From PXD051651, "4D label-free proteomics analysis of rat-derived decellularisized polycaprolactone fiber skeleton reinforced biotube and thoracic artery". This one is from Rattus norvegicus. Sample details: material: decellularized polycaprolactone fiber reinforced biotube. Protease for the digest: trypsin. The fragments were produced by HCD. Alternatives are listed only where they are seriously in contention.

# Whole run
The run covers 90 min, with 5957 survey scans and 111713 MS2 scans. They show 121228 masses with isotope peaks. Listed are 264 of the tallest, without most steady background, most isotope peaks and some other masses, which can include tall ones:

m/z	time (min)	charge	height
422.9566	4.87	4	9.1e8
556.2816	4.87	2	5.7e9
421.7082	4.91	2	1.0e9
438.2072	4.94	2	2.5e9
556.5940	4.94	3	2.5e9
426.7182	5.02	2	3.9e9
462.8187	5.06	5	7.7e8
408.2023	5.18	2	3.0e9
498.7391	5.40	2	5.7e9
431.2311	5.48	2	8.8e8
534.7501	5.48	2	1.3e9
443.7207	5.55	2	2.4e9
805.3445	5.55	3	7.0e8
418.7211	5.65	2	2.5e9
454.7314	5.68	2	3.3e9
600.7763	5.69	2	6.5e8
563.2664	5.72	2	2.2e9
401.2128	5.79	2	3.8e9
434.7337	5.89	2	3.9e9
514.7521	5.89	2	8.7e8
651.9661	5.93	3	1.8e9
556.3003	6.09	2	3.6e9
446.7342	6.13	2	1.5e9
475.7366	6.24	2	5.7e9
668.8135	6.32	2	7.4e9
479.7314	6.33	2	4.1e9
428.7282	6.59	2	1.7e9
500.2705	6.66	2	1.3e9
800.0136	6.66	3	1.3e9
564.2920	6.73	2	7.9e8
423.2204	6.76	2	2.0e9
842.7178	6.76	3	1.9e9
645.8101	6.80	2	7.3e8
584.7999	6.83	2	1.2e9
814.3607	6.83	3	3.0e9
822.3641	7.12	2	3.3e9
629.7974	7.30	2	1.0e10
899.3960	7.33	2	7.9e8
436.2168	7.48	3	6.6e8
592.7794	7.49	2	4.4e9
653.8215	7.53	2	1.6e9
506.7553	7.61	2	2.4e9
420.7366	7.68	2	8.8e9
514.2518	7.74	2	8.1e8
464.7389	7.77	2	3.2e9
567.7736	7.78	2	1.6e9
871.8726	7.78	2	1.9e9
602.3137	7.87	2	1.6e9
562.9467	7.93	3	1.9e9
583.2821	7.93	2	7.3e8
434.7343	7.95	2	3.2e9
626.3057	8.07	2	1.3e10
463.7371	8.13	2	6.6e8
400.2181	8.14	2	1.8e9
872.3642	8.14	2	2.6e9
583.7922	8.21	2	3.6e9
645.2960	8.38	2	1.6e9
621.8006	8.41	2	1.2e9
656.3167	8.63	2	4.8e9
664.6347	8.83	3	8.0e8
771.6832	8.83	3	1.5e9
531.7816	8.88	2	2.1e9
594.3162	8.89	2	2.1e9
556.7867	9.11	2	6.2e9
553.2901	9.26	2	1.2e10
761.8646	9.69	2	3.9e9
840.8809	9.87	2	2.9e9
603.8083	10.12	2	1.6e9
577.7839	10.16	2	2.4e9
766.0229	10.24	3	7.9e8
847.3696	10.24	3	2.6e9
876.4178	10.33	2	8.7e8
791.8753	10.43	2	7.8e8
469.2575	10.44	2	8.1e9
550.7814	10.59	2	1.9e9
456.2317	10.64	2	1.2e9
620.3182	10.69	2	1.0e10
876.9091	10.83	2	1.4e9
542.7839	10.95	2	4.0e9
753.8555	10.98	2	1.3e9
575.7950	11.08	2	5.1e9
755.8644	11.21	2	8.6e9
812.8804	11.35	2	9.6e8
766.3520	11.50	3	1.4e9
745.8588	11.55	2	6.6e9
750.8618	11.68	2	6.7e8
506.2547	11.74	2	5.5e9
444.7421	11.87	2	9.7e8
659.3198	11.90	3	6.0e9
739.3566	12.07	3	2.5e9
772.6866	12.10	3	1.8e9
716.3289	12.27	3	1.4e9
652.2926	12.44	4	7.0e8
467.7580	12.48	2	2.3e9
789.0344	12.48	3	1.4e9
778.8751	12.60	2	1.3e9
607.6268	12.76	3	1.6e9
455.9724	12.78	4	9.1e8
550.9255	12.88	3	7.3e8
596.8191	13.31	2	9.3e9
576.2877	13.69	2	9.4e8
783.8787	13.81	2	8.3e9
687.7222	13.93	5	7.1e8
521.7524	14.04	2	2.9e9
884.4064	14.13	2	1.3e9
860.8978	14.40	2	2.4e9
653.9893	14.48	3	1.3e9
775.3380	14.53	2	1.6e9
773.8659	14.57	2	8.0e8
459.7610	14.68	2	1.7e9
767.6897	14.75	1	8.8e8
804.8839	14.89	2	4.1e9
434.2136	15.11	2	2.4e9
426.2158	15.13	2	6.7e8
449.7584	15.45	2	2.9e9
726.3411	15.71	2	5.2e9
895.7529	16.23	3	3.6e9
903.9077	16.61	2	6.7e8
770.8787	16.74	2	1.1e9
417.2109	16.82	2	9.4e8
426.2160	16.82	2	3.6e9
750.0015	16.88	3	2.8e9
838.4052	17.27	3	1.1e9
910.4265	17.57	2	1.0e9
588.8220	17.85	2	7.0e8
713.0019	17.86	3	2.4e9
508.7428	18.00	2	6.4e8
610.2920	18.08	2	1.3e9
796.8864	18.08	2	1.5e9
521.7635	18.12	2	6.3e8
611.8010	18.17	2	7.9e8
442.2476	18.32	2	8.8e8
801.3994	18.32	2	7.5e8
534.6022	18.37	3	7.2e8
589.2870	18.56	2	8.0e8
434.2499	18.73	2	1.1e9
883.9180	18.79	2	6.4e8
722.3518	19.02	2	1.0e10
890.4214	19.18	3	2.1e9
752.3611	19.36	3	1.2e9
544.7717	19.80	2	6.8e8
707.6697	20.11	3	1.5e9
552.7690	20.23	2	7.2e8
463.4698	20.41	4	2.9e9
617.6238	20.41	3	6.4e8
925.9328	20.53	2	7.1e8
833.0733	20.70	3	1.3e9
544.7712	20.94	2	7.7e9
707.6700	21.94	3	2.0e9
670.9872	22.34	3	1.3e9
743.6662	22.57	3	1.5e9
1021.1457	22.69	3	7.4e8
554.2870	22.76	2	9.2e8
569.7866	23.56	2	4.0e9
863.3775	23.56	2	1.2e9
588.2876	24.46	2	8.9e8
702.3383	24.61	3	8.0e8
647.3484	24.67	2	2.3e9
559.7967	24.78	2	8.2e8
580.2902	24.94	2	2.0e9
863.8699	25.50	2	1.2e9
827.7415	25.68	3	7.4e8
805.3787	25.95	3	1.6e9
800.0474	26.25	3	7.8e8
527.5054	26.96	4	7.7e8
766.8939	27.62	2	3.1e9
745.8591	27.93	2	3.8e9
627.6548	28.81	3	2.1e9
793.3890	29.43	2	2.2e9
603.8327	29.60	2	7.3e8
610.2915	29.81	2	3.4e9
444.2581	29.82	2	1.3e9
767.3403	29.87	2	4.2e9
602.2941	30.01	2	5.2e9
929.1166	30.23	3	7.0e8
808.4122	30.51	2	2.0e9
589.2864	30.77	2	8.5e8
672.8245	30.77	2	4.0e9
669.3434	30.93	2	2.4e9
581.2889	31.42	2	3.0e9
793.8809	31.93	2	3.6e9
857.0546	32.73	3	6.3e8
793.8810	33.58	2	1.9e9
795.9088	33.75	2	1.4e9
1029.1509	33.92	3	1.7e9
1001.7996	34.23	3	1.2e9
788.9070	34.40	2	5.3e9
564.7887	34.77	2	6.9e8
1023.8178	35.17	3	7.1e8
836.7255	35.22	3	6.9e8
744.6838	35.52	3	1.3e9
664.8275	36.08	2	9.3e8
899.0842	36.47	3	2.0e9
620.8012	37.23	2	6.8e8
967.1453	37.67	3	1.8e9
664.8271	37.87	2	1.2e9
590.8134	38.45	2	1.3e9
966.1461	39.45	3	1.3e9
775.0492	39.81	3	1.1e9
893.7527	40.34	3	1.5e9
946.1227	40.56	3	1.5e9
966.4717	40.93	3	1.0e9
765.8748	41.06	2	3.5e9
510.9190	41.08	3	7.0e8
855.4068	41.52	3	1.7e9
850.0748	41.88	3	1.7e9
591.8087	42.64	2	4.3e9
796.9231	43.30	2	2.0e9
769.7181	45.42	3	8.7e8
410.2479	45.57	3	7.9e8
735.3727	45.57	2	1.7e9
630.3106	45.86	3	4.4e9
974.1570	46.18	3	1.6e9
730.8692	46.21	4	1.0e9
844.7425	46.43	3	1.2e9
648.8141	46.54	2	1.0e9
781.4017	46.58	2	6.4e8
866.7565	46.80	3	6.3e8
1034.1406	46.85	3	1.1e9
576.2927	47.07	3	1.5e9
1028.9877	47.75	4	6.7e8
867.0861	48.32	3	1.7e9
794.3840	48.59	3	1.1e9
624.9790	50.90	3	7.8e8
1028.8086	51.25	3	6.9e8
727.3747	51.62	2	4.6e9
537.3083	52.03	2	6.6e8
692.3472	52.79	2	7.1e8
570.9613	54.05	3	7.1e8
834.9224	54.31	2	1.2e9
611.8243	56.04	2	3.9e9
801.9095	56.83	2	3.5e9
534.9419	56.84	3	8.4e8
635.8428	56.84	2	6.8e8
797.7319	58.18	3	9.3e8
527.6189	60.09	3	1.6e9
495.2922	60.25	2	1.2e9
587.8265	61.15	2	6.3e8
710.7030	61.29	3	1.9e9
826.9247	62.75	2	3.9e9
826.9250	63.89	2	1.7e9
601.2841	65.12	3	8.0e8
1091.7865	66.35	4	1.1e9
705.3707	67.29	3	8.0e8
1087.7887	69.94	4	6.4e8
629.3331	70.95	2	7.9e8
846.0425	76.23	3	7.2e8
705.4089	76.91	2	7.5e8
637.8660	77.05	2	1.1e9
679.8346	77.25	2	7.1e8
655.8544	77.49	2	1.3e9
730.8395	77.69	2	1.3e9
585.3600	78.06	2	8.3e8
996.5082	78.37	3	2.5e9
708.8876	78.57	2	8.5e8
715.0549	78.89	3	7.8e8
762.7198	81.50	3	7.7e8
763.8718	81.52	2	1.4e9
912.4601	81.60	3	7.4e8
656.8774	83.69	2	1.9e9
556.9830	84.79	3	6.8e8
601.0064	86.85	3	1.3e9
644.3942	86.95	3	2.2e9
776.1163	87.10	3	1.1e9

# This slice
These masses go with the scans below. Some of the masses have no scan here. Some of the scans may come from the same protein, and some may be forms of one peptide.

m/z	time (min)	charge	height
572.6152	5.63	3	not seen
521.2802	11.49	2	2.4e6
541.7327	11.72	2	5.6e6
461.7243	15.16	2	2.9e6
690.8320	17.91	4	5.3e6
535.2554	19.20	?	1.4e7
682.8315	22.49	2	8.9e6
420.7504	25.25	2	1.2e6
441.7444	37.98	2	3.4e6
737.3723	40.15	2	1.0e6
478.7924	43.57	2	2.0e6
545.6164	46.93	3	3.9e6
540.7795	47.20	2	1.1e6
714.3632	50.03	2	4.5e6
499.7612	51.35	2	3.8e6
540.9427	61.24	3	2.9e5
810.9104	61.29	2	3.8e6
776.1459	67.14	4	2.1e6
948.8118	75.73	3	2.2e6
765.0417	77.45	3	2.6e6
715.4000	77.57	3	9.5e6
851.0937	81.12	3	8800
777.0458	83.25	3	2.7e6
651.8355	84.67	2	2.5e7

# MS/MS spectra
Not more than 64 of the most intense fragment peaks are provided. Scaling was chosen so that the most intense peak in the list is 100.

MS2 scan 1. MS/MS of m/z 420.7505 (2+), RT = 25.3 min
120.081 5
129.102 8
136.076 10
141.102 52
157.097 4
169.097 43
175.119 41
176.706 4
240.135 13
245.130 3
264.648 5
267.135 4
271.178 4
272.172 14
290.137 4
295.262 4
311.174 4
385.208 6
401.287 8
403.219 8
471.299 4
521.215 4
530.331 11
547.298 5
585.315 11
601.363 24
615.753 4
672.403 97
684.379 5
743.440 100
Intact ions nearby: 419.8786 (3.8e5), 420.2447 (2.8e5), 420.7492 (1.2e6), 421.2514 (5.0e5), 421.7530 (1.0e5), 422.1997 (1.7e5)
Proposed sequence: PAAAELLR [99%]
Annotation: a2 at 141.102 | b2 at 169.097 | y1 at 175.119 | b3 at 240.135 | y2-NH3 at 271.178 | b4 at 311.174 | internal-AAEL at 385.208 | y3 at 401.287 | y4 at 530.331 | y5 at 601.363 | y6 at 672.403 | y7 at 743.440

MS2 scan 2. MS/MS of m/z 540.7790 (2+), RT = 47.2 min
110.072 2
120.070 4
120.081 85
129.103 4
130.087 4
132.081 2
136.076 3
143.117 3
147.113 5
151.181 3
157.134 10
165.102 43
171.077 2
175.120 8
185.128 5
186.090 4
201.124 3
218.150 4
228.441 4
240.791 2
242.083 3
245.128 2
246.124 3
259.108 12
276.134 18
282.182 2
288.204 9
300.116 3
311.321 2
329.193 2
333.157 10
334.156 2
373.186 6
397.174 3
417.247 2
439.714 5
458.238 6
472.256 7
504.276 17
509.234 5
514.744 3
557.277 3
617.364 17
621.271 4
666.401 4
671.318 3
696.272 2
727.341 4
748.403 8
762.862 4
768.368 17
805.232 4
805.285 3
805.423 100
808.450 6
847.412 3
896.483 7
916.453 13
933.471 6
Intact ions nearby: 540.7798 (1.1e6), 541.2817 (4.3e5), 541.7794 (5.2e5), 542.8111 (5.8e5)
Proposed sequence: FQGMISELR [99%]
Annotation: F immonium at 120.081 | y1 at 175.120 | internal-IS at 201.124 | b2-NH3 at 259.108 | b2 at 276.134 | y2 at 288.204 | b3 at 333.157 | y3 at 417.247 | y8-H2O^2 at 458.238 | y4 at 504.276 | y5 at 617.364 | y6 at 748.403 | y7 at 805.423 | y8-NH3 at 916.453

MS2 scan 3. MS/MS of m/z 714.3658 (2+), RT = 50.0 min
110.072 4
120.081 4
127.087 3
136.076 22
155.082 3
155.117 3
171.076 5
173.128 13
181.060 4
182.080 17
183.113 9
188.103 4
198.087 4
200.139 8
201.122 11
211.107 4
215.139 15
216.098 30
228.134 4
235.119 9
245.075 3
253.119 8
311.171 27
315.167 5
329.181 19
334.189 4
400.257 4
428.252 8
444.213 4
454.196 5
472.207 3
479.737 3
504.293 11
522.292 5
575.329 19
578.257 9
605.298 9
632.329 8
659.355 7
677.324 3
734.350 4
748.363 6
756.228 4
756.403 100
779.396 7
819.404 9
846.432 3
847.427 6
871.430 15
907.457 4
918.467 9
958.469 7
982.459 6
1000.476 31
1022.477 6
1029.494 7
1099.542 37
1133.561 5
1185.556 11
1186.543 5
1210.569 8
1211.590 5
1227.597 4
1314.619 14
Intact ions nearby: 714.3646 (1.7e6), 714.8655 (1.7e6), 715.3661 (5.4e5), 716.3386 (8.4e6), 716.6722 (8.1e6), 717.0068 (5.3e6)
Proposed sequence: ISQVEDPHVGLAY [90%]
Annotation: H immonium at 110.072 | Y immonium at 136.076 | a2 at 173.128 | y1 at 182.080 | b2-H2O at 183.113 | internal-SQ-CO at 188.103 | internal-SQ-H2O at 198.087 | internal-QV-CO at 200.139 | b2 at 201.122 | internal-SQ at 216.098 | internal-QV at 228.134 | internal-PH at 235.119 | internal-ED at 245.075 | y2 at 253.119 | b3-H2O at 311.171 | internal-SQV at 315.167 | b3 at 329.181 | internal-PHV at 334.189 | a4 at 400.257 | b4 at 428.252 | internal-QVED at 472.207 | internal-PHVGL at 504.293 | y5 at 522.292 | internal-PHVGLA at 575.329 | y11-H2O^2 at 605.298 | y6 at 659.355 | y7 at 756.403 | y8 at 871.430 | y9-H2O at 982.459 | y9 at 1000.476 | y10 at 1099.542 | y11-NH3 at 1210.569 | y11 at 1227.597 | y12 at 1314.619

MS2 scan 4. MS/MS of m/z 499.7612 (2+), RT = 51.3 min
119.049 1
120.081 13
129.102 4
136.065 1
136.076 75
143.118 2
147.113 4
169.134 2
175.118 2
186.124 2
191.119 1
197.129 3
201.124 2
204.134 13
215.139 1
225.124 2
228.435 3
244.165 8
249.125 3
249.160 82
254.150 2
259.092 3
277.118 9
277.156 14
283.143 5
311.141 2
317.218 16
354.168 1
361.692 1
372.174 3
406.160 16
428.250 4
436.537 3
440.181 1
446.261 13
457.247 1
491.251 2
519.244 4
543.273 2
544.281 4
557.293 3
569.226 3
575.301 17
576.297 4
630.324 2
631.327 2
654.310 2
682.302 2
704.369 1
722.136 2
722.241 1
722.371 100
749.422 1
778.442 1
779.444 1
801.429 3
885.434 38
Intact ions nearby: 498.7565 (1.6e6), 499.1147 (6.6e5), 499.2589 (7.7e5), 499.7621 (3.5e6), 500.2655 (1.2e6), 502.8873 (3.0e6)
Proposed sequence: LYFEELGK [99%]
Annotation: F immonium at 120.081 | y1-H2O at 129.102 | Y immonium at 136.076 | y1 at 147.113 | y2-H2O at 186.124 | y2 at 204.134 | internal-FE-CO at 249.125 | a2 at 249.160 | internal-EE at 259.092 | internal-FE at 277.118 | b2 at 277.156 | internal-YF-CO at 283.143 | internal-YF at 311.141 | y3 at 317.218 | internal-EEL-H2O at 354.168 | y6^2 at 361.692 | internal-EEL at 372.174 | internal-FEE at 406.160 | y4-H2O at 428.250 | internal-YFE at 440.181 | y4 at 446.261 | prec-NH3^2 at 491.251 | internal-FEEL at 519.244 | y5-H2O at 557.293 | internal-YFEE at 569.226 | y5 at 575.301 | a5 at 654.310 | b5 at 682.302 | y6 at 722.371 | y7 at 885.434

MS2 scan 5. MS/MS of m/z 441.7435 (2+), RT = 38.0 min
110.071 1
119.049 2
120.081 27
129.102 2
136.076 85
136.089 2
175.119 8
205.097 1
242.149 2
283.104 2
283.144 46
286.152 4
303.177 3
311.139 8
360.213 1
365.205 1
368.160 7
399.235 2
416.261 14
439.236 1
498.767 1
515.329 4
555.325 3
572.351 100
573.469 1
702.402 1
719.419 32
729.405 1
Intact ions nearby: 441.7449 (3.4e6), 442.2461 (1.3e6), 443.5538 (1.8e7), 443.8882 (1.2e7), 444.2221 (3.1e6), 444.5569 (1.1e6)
Proposed sequence: YFGVLQR [99%]
Annotation: F immonium at 120.081 | Y immonium at 136.076 | y1 at 175.119 | internal-FG at 205.097 | internal-LQ at 242.149 | a2 at 283.144 | y2-NH3 at 286.152 | y2 at 303.177 | b2 at 311.139 | y6^2 at 360.213 | b3 at 368.160 | y3-NH3 at 399.235 | y3 at 416.261 | y4 at 515.329 | y5-NH3 at 555.325 | y5 at 572.351 | y6 at 719.419

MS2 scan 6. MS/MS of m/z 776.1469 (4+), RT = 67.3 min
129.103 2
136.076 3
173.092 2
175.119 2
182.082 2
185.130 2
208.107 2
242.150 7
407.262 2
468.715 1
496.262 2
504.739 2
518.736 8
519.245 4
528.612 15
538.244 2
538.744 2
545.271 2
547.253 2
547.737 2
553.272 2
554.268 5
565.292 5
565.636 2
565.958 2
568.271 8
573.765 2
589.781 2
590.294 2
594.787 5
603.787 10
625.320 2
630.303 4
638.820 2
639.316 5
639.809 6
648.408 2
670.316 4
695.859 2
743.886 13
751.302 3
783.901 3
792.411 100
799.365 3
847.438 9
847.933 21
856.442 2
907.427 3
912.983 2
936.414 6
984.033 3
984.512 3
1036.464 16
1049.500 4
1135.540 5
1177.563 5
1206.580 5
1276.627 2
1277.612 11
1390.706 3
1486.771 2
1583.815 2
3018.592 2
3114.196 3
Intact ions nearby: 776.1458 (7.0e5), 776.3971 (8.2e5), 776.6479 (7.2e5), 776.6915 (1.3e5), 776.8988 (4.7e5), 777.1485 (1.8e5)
Proposed sequence: TALPHGTDNEVAALQPPLVQLHEGSSYTR [99%]
Annotation: Y immonium at 136.076 | b2 at 173.092 | y1 at 175.119 | internal-AL at 185.130 | internal-LQ at 242.150 | internal-PPLV at 407.262 | y8^2 at 468.715 | y13^3 at 496.262 | b10^2 at 518.736 | y14^3 at 528.612 | b11^2 at 568.271 | b12-H2O^2 at 594.787 | b12^2 at 603.787 | b13-H2O^2 at 630.303 | y11^2 at 638.820 | b13^2 at 639.316 | internal-PPLVQL at 648.408 | y6 at 670.316 | b14^2 at 695.859 | y13^2 at 743.886 | y14-NH3^2 at 783.901 | y14^2 at 792.411 | y7 at 799.365 | y15-H2O^2 at 847.438 | b17-H2O^2 at 847.933 | y15^2 at 856.442 | b9 at 907.427 | y16^2 at 912.983 | y8 at 936.414 | y18^2 at 984.033 | b10 at 1036.464 | y9 at 1049.500 | b11 at 1135.540 | y10 at 1177.563 | b12 at 1206.580 | y11 at 1276.627 | b13 at 1277.612 | b14 at 1390.706 | y13 at 1486.771 | y14 at 1583.815

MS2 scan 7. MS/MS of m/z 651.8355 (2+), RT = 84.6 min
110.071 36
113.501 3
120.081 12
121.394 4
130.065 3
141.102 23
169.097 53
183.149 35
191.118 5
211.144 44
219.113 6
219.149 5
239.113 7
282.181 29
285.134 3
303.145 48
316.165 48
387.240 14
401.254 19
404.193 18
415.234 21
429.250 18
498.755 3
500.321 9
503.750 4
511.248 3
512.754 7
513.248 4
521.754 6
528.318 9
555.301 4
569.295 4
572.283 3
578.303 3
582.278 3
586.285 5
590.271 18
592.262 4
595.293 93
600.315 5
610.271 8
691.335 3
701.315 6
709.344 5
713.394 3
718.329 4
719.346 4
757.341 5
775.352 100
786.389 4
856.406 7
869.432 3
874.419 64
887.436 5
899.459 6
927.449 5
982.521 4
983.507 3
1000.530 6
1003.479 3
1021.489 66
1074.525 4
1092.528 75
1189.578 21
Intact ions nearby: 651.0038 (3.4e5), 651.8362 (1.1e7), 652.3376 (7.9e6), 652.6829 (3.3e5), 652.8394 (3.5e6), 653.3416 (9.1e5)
Proposed sequence: LPAFVGQWTHF [99%]
Annotation: H immonium at 110.071 | F immonium at 120.081 | internal-PA-CO at 141.102 | internal-PA at 169.097 | a2 at 183.149 | internal-AF-CO at 191.118 | b2 at 211.144 | internal-AF at 219.113 | internal-TH at 239.113 | b3 at 282.181 | y2-H2O at 285.134 | y2 at 303.145 | internal-PAF at 316.165 | a4 at 401.254 | y3 at 404.193 | internal-PAFV at 415.234 | b4 at 429.250 | a5 at 500.321 | y8^2 at 511.248 | b5 at 528.318 | b10^2 at 569.295 | y10-H2O^2 at 586.285 | y4 at 590.271 | y10^2 at 595.293 | internal-PAFVGQ at 600.315 | b7 at 713.394 | y5 at 718.329 | y6-H2O at 757.341 | y6 at 775.352 | y7-H2O at 856.406 | y7 at 874.419 | b9-H2O at 982.521 | b9-NH3 at 983.507 | b9 at 1000.530 | y8-H2O at 1003.479 | y8 at 1021.489 | y9-H2O at 1074.525 | y9 at 1092.528 | y10 at 1189.578

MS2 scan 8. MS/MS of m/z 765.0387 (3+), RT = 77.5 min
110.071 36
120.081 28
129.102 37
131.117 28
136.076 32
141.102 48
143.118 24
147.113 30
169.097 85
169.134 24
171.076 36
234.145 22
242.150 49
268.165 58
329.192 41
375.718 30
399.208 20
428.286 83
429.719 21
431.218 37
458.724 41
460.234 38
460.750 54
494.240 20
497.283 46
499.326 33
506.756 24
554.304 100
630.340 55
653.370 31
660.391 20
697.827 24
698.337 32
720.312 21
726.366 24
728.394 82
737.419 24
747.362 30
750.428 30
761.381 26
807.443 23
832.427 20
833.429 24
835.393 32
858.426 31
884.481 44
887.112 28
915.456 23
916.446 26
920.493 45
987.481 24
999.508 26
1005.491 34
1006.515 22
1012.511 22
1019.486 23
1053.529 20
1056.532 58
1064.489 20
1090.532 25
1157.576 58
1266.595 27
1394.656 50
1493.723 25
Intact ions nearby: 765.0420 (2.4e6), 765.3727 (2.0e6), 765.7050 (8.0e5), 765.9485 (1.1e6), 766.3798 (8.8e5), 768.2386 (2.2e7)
Proposed sequence: LQSFDEITAMTGDGVNDAPALK [99%]
Annotation: F immonium at 120.081 | y1-H2O at 129.102 | y1 at 147.113 | b2 at 242.150 | y4 at 428.286 | y5 at 499.326 | b6 at 720.312 | y7 at 728.394 | y9 at 884.481 | b8-H2O at 916.446 | b9-H2O at 987.481 | y10 at 999.508 | b9 at 1005.491 | y11 at 1056.532 | y12 at 1157.576

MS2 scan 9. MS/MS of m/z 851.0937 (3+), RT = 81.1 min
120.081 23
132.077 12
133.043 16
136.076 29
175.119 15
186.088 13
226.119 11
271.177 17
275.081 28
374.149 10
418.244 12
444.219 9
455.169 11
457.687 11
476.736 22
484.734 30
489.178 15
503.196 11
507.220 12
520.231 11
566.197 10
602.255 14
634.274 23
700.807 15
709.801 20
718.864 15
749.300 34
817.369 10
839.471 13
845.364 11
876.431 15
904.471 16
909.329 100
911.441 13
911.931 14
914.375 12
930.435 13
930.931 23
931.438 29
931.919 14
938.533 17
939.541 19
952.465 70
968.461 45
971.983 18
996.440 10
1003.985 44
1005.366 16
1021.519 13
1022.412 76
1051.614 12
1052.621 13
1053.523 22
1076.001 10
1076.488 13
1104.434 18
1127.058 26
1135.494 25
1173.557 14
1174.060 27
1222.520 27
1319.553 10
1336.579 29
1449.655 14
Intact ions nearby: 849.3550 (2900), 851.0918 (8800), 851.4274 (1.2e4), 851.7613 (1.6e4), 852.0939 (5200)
Proposed sequence: GAGLFVGQAGAADPDKFQGM(+15.99)ISELR [90%]
Annotation: F immonium at 120.081 | y1 at 175.119 | b3 at 186.088 | y2-NH3 at 271.177 | y12^2 at 718.864 | y17^2 at 911.441 | y19-CH4SO^2 at 971.983 | y19^2 at 1003.985 | y20-CH4SO^2 at 1021.519 | y20^2 at 1053.523 | y21^2 at 1127.058
Likely interfering peptide: NC(+57.02)VDINEC(+57.02)VLNSLLC(+57.02)DNGQC(+57.02)R (3+, m/z 851.70): b2 at 275.081 | b3 at 374.149 | b4 at 489.178 | y4 at 520.231 | y5 at 634.274 | y6 at 749.300 | y7 at 909.329 | y8 at 1022.412 | y9 at 1135.494 | y11 at 1336.579 | y12 at 1449.655

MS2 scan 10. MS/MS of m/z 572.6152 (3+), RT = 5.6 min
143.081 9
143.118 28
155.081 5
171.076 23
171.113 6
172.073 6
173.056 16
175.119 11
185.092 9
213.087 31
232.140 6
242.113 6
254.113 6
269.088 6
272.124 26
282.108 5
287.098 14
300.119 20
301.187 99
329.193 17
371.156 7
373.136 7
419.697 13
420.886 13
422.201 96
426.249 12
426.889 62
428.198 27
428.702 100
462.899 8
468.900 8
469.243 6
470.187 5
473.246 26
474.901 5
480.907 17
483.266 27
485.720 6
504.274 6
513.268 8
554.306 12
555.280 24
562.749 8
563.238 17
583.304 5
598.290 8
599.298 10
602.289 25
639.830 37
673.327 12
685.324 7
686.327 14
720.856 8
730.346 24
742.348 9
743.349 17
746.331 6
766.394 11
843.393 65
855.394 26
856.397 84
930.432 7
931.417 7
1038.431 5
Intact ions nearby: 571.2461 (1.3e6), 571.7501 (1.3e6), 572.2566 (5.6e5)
Proposed sequence: unknown

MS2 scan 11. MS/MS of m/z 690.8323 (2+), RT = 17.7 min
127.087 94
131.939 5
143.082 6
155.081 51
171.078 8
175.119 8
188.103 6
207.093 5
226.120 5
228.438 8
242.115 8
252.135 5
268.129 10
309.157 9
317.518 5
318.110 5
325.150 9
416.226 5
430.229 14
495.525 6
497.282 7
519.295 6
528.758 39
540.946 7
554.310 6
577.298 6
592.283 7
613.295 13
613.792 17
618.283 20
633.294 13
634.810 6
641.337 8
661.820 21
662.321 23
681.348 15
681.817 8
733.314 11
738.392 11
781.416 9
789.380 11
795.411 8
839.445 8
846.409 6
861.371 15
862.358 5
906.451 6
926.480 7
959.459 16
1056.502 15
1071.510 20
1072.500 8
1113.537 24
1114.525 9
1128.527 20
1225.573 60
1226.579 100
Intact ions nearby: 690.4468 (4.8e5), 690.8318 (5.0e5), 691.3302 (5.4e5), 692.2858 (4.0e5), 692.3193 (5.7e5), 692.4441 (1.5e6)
Proposed sequence: GPP(+15.99)GPP(+15.99)GP(+15.99)P(+15.99)GPSFR [35%] / GPP(+15.99)GPP(+15.99)GPP(+15.99)GP(+15.99)SFR [35%]
These differ only in where the modification sits.
Annotation, assuming the first: a2 at 127.087 | internal-P(+15.99)G-CO at 143.082 | b2 at 155.081 | internal-P(+15.99)G at 171.078 | y1 at 175.119 | internal-GPS at 242.115 | b3 at 268.129 | b4 at 325.150 | y10^2 at 528.758 | y12^2 at 613.792 | y13^2 at 662.321 | prec-H2O^2 at 681.817 | y7 at 789.380 | y8 at 846.409 | y9 at 959.459 | y10 at 1056.502 | y11 at 1113.537 | y12 at 1226.579

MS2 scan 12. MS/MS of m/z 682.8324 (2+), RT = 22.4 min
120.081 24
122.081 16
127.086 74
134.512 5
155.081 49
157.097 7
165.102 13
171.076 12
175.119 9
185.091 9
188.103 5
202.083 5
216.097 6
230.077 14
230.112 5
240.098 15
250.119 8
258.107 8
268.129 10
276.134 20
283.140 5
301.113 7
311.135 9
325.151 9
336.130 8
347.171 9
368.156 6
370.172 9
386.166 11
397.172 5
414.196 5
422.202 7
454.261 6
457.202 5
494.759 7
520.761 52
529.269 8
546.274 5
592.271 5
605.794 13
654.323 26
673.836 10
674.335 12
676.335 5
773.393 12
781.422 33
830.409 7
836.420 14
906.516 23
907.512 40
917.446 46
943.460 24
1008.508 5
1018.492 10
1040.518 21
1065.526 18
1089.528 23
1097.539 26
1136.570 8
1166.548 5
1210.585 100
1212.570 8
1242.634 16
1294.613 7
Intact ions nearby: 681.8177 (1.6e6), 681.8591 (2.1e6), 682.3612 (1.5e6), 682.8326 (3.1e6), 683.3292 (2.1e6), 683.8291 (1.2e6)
Proposed sequence: GPP(+15.99)GPP(+15.99)GPP(+15.99)GPSFR [70%]
Annotation: F immonium at 120.081 | a2 at 127.086 | b2 at 155.081 | internal-PS-CO at 157.097 | internal-P(+15.99)G at 171.076 | y1 at 175.119 | internal-PS at 185.091 | b3-H2O at 250.119 | b3 at 268.129 | b4 at 325.151 | b5 at 422.202 | y10^2 at 520.761 | y5-NH3 at 546.274 | b7 at 592.271 | y12^2 at 605.794 | y13^2 at 654.323 | prec-H2O^2 at 673.836 | prec-H2O^2 13C at 674.335 | y6 at 676.335 | y7 at 773.393 | y8 at 830.409 | y9 at 943.460 | y10 at 1040.518 | y11 at 1097.539 | y12 at 1210.585

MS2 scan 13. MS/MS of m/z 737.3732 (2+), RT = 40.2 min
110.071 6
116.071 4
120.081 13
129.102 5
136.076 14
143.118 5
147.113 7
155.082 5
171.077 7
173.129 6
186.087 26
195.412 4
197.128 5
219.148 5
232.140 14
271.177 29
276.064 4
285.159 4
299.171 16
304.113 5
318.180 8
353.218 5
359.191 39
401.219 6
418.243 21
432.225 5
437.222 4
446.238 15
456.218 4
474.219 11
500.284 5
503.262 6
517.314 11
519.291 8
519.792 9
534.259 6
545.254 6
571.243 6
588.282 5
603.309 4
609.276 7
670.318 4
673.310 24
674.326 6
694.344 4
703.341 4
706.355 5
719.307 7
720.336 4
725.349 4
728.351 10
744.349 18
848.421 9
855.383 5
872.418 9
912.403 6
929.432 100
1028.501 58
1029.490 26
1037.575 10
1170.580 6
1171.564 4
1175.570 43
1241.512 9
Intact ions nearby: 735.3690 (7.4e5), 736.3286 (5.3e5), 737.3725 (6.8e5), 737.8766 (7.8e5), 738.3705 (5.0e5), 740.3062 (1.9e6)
Proposed sequence: GAGLFVGQAGAADPDK [99%]
Annotation: F immonium at 120.081 | y1-H2O at 129.102 | y1 at 147.113 | b3 at 186.087 | a4 at 271.177 | b4 at 299.171 | internal-GLF at 318.180 | y3 at 359.191 | a5 at 418.243 | internal-FVGQ at 432.225 | b5 at 446.238 | y4-H2O at 456.218 | y4 at 474.219 | y5 at 545.254 | y12^2 at 588.282 | y7 at 673.310 | prec-H2O^2 at 728.351 | y8 at 744.349 | y9-NH3 at 855.383 | y9 at 872.418 | y10-NH3 at 912.403 | y10 at 929.432 | y11 at 1028.501 | y12 at 1175.570

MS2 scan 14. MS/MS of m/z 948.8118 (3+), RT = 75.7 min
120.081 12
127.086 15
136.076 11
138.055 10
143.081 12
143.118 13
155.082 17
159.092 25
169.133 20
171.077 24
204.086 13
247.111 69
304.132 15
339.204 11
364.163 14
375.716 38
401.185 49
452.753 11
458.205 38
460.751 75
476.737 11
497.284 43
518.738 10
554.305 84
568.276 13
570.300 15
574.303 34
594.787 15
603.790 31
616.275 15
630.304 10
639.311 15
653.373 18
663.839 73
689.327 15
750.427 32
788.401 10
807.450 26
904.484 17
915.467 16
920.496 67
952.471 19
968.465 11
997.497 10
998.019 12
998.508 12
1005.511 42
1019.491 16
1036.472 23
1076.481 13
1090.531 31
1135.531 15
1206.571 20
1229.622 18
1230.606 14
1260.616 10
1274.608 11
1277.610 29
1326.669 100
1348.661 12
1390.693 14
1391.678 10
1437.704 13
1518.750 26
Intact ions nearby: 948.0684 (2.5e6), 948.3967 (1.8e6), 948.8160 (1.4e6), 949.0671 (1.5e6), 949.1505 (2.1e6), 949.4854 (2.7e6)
Relative to scan 6, this peptide measures about 257.14 Da lighter. Recurring here: scan 6's b10^2, b11, b11^2, b12, b12^2, b13, b13^2 and b14. Shifted by that mass, divided by the ion's charge: scan 6's y11 to 1019.491 (y9 here), y13 to 1229.622 (y11 here), y14 to 1326.669 (y12 here), y14^2 to 663.839 (y12^2 here).
Proposed sequence: TALPHGTDNEVAALQPPLVQLHEGSSY [90%]
Annotation: Y immonium at 136.076 | b2-H2O at 155.082 | internal-LQP at 339.204 | b10^2 at 518.738 | b11^2 at 568.276 | b12-H2O^2 at 594.787 | b12^2 at 603.790 | b13-H2O^2 at 630.304 | b13^2 at 639.311 | y12^2 at 663.839 | b18-H2O^2 at 904.484 | y9 at 1019.491 | b10 at 1036.472 | b11 at 1135.531 | b12 at 1206.571 | y11 at 1229.622 | b13 at 1277.610 | y12 at 1326.669 | b14 at 1390.693 | y13-NH3 at 1437.704 | b15 at 1518.750

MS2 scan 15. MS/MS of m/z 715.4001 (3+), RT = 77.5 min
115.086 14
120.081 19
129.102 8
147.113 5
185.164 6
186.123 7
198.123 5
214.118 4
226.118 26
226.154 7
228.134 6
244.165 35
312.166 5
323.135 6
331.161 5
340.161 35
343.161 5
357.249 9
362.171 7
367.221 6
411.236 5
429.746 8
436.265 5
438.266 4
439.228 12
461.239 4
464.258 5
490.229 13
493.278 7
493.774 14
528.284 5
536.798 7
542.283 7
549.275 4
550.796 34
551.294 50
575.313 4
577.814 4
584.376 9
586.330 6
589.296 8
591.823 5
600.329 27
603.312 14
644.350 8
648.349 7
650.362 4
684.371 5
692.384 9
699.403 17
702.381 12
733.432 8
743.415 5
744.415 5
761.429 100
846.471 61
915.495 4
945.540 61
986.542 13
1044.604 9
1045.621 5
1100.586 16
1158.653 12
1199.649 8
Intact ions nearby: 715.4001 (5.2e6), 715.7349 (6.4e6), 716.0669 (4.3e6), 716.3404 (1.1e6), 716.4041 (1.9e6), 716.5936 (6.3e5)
Proposed sequence: LVNHSPLPQNVVFDVQIPK [99%]
Annotation: F immonium at 120.081 | y1-H2O at 129.102 | y1 at 147.113 | a2 at 185.164 | internal-VN-CO at 186.123 | internal-PQ-CO at 198.123 | internal-VN at 214.118 | internal-PQ at 226.118 | y2-H2O at 226.154 | internal-VQ at 228.134 | y2 at 244.165 | internal-PQN at 340.161 | internal-DVQ at 343.161 | y3 at 357.249 | internal-VFD at 362.171 | b8^2 at 429.746 | a4 at 436.265 | internal-PQNV at 439.228 | internal-VVFD at 461.239 | b4 at 464.258 | internal-FDVQ at 490.229 | b9^2 at 493.774 | b10-NH3^2 at 542.283 | b10^2 at 550.796 | b5 at 551.294 | y5 at 584.376 | b11-NH3^2 at 591.823 | b11^2 at 600.329 | b6 at 648.349 | y12^2 at 692.384 | y6 at 699.403 | a7 at 733.432 | b7-H2O at 743.415 | b7 at 761.429 | y7 at 846.471 | y8 at 945.540 | b9 at 986.542 | y9 at 1044.604 | b10 at 1100.586 | y10 at 1158.653 | b11 at 1199.649

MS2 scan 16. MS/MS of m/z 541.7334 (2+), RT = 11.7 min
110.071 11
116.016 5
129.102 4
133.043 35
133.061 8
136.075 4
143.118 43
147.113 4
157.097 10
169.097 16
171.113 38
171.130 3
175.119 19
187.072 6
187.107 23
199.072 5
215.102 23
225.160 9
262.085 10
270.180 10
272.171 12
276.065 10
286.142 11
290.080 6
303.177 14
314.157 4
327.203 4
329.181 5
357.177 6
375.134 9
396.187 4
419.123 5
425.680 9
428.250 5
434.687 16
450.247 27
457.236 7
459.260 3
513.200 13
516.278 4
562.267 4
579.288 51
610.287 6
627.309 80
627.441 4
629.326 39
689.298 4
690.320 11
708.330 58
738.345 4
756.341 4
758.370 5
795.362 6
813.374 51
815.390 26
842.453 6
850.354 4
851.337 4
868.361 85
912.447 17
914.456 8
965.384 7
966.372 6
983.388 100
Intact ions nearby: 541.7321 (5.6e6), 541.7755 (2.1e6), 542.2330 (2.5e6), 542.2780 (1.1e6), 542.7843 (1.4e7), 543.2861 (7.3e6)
Proposed sequence: VDC(+57.02)EEFQR [99%]
Annotation: C(cam) immonium at 133.043 | y1 at 175.119 | a2 at 187.107 | b2 at 215.102 | internal-C(+57.02)E-CO at 262.085 | internal-DC(+57.02) at 276.065 | internal-C(+57.02)E at 290.080 | y2 at 303.177 | b3 at 375.134 | internal-C(+57.02)EE at 419.123 | y6-H2O^2 at 425.680 | y6^2 at 434.687 | y3 at 450.247 | y4-NH3 at 562.267 | y4 at 579.288 | y5-H2O at 690.320 | y5 at 708.330 | y6-H2O at 850.354 | y6-NH3 at 851.337 | y6 at 868.361 | y7-H2O at 965.384 | y7 at 983.388

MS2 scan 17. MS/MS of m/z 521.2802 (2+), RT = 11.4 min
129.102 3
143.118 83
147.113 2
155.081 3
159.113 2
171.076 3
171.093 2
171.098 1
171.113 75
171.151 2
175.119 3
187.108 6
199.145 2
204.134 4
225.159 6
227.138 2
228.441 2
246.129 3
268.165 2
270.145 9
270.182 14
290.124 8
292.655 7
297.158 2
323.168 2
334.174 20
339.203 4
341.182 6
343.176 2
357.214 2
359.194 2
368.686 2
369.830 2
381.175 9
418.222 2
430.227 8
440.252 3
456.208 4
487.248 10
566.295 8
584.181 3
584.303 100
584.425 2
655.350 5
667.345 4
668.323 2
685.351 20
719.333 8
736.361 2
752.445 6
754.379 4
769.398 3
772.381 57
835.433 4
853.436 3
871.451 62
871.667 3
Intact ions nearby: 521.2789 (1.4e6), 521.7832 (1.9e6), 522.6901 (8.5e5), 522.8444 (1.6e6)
Proposed sequence: AVVSTPGPEGK [99%]
Annotation: y1-H2O at 129.102 | a2 at 143.118 | y1 at 147.113 | internal-PG at 155.081 | b2 at 171.113 | internal-VV-CO at 171.151 | y2-NH3 at 187.108 | internal-VV at 199.145 | y2 at 204.134 | b3 at 270.182 | y6^2 at 292.655 | y7-H2O^2 at 334.174 | b4-H2O at 339.203 | y7^2 at 343.176 | b4 at 357.214 | internal-PGPE at 381.175 | y4 at 430.227 | b5-H2O at 440.252 | y5 at 487.248 | y6-H2O at 566.295 | y6 at 584.303 | y7-H2O at 667.345 | y7-NH3 at 668.323 | y7 at 685.351 | y8-H2O at 754.379 | y8 at 772.381 | y9-H2O at 853.436 | y9 at 871.451

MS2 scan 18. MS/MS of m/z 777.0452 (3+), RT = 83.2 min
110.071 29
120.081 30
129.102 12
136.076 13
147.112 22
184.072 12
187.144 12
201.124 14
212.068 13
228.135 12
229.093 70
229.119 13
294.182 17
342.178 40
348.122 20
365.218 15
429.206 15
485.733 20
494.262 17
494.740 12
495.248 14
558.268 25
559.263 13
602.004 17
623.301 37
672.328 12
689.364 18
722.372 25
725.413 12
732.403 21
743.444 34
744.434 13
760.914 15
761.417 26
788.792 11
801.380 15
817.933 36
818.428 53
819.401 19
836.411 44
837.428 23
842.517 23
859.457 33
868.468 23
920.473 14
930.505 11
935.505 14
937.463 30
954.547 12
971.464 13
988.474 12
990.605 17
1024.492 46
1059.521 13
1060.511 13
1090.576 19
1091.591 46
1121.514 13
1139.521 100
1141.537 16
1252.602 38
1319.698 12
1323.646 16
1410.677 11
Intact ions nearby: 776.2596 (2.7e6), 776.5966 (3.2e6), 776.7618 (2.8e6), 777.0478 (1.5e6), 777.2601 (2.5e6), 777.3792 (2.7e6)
Proposed sequence: NNLSFIETSALDSTNVEEAFK [99%]
Annotation: F immonium at 120.081 | y1-H2O at 129.102 | y1 at 147.112 | internal-LS at 201.124 | b2-NH3 at 212.068 | internal-NL at 228.135 | b2 at 229.093 | internal-LD at 229.119 | y2 at 294.182 | b3 at 342.178 | y3 at 365.218 | b4 at 429.206 | y4 at 494.262 | b5-H2O at 558.268 | y5 at 623.301 | b6-NH3 at 672.328 | b6 at 689.364 | y6 at 722.372 | b7-NH3 at 801.380 | y7 at 836.411 | y8 at 937.463 | b9-H2O at 988.474 | y9 at 1024.492 | b10-H2O at 1059.521 | y10-H2O at 1121.514 | y10 at 1139.521 | y11 at 1252.602 | y12 at 1323.646 | y13 at 1410.677

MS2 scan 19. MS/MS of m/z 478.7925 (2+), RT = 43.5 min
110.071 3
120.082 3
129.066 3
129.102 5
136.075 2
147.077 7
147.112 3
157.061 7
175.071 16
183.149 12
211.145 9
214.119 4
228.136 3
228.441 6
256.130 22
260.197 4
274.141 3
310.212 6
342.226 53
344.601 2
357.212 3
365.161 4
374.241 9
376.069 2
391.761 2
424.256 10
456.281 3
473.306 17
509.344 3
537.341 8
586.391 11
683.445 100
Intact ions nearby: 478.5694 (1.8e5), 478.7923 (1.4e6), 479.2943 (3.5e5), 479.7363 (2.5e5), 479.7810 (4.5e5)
Proposed sequence: SSVPIVNLK [99%]
Annotation: y1-H2O at 129.102 | a2 at 147.077 | y1 at 147.112 | b2-H2O at 157.061 | b2 at 175.071 | internal-PI-CO at 183.149 | internal-PI at 211.145 | internal-VN at 214.119 | internal-NL at 228.136 | b3-H2O at 256.130 | y2 at 260.197 | b3 at 274.141 | internal-VPI at 310.212 | y6^2 at 342.226 | y3-NH3 at 357.212 | y3 at 374.241 | y7^2 at 391.761 | internal-PIVN at 424.256 | y4-NH3 at 456.281 | y4 at 473.306 | internal-PIVNL at 537.341 | y5 at 586.391 | y6 at 683.445

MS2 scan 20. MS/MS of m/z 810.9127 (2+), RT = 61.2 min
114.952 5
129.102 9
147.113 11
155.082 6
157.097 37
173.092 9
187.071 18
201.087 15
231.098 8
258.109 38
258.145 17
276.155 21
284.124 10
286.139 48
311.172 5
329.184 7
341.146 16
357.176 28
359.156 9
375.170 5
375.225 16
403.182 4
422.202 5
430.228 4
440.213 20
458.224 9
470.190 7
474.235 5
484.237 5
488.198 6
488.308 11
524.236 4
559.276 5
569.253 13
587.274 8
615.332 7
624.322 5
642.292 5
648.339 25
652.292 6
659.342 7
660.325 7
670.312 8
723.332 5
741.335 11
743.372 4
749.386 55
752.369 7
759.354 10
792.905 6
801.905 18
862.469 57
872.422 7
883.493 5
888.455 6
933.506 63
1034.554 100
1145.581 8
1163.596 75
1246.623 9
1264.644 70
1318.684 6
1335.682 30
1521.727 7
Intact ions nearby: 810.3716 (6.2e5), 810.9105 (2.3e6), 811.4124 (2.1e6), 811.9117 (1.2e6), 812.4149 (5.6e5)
Proposed sequence: VGEATETALTC(+57.02)LVEK [99%]
Annotation: a2 at 129.102 | y1 at 147.113 | internal-AT-H2O at 155.082 | b2 at 157.097 | internal-AT at 173.092 | internal-GE at 187.071 | internal-EA at 201.087 | internal-TE at 231.098 | internal-GEA at 258.109 | a3 at 258.145 | y2 at 276.155 | b3 at 286.139 | a4 at 329.184 | b4 at 357.176 | internal-GEAT at 359.156 | internal-LTC(+57.02) at 375.170 | y3 at 375.225 | internal-ATET at 403.182 | a5 at 430.228 | b5-H2O at 440.213 | b5 at 458.224 | internal-TC(+57.02)LV at 474.235 | y4 at 488.308 | b6-H2O at 569.253 | y5 at 648.339 | y12-H2O^2 at 659.342 | b8-H2O at 741.335 | y6 at 749.386 | y14-H2O^2 at 752.369 | b8 at 759.354 | prec-H2O^2 at 801.905 | y7 at 862.469 | y8 at 933.506 | y9 at 1034.554 | y10-H2O at 1145.581 | y10 at 1163.596 | y11 at 1264.644 | y12 at 1335.682

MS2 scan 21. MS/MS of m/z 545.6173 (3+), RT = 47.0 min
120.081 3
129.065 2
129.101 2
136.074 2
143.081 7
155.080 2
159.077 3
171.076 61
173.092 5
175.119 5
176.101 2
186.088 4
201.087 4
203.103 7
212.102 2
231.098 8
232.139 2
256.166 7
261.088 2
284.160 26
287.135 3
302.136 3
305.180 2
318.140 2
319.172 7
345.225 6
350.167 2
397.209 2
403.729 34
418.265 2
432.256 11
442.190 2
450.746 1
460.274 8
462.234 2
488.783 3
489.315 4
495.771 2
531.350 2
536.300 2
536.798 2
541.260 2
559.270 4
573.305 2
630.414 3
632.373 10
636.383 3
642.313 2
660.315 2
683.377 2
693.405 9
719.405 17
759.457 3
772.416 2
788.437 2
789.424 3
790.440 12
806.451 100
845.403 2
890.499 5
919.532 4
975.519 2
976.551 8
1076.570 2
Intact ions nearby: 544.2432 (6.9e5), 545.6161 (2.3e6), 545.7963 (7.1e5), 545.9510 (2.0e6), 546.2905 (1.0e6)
Proposed sequence: TEATGVTGQASSLLSGR [99%]
Annotation: y1 at 175.119 | a2 at 203.103 | b2 at 231.098 | y2 at 232.139 | internal-TGQ at 287.135 | b3 at 302.136 | y3 at 319.172 | y4 at 432.256 | b5-H2O at 442.190 | y9-H2O^2 at 450.746 | b6-H2O at 541.260 | b6 at 559.270 | y6 at 632.373 | b7-H2O at 642.313 | b7 at 660.315 | y7 at 719.405 | y8 at 790.440 | b9 at 845.403 | y10 at 975.519 | y11 at 1076.570
Likely interfering peptide: AEMEVLLASK (2+, m/z 545.79): b2 at 201.087 | y3 at 305.180 | y4 at 418.265 | y5 at 531.350 | y6 at 630.414 | y7 at 759.457 | y8 at 890.499

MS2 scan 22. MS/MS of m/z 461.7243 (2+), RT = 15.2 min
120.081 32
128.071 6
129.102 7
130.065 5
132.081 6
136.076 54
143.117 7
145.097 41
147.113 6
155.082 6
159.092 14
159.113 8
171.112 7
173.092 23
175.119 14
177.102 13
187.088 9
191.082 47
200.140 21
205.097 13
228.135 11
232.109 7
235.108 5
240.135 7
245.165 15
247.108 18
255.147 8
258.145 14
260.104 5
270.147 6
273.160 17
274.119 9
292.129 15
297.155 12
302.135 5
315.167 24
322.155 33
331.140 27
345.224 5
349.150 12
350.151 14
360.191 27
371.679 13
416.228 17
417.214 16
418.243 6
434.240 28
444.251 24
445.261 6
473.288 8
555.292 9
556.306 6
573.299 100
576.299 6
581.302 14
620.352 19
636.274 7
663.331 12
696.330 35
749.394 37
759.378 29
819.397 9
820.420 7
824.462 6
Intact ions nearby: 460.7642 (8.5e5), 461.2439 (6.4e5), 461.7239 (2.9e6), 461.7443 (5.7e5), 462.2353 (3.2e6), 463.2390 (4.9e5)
Proposed sequence: YWEATPR [90%]
Annotation: Y immonium at 136.076 | W immonium at 159.092 | y1 at 175.119 | y2-NH3 at 255.147 | internal-EAT at 302.135 | a2 at 322.155 | b2 at 350.151 | y6-NH3^2 at 371.679 | y5-H2O at 555.292 | y5 at 573.299 | y6 at 759.378

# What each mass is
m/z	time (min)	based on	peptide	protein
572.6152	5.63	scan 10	unknown	-
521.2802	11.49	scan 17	AVVSTPGPEGK	Col18a1
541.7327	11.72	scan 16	VDC(+57.02)EEFQR	Col18a1
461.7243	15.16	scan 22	YWEATPR	Nrm
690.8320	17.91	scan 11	GPP(+15.99)GPP(+15.99)GP(+15.99)P(+15.99)GPSFR (only a guess)	Col18a1, if the peptide is right
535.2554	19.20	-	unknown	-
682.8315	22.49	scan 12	GPP(+15.99)GPP(+15.99)GPP(+15.99)GPSFR (uncertain)	Col18a1, if the peptide is right
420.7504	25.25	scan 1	PAAAELLR	Taok3
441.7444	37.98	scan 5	YFGVLQR	Nrm
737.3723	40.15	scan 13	GAGLFVGQAGAADPDK	Col18a1
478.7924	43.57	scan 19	SSVPIVNLK	Col18a1
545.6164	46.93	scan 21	TEATGVTGQASSLLSGR	Col18a1
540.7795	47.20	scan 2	FQGMISELR	Col18a1
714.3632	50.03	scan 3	ISQVEDPHVGLAY	Col18a1
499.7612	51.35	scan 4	LYFEELGK	Galnt2
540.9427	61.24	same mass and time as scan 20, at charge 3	VGEATETALTC(+57.02)LVEK	Atp2a2 (or a close relative)
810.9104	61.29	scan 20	VGEATETALTC(+57.02)LVEK	Atp2a2 (or a close relative)
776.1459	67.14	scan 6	TALPHGTDNEVAALQPPLVQLHEGSSYTR	Col18a1
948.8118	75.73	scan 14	TALPHGTDNEVAALQPPLVQLHEGSSY	Col18a1
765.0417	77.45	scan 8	LQSFDEITAMTGDGVNDAPALK	Atp2a2
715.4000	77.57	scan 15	LVNHSPLPQNVVFDVQIPK	Itih2
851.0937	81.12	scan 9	GAGLFVGQAGAADPDKFQGM(+15.99)ISELR	Col18a1
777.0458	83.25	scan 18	NNLSFIETSALDSTNVEEAFK	Rab11b
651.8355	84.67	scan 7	LPAFVGQWTHF	Col18a1

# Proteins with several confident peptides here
- Scans 2, 3, 6, 7, 9, 13, 14, 16, 17, 19 and 21: 11 peptides of Collagen alpha-1(XVIII) chain (Col18a1, A0A8I6GLR1). These scans cover residues 513-525, 612-622, 635-642, 657-681, 1161-1171, 1514-1542, 1668-1676 and 1741-1757 of its 1785 residues. Scans 11 and 12 may belong here too.
- Scans 5 and 22: 2 peptides of Nurim (Nrm, Q6MG14). These scans cover residues 92-98 and 115-121 of its 262 residues.
- Scans 8 and 20: 2 peptides of Sarcoplasmic/endoplasmic reticulum calcium ATPase 2 (Atp2a2, P11507). These scans cover residues 437-451 and 690-711 of its 1043 residues. 1 of the peptides could also come from a close relative.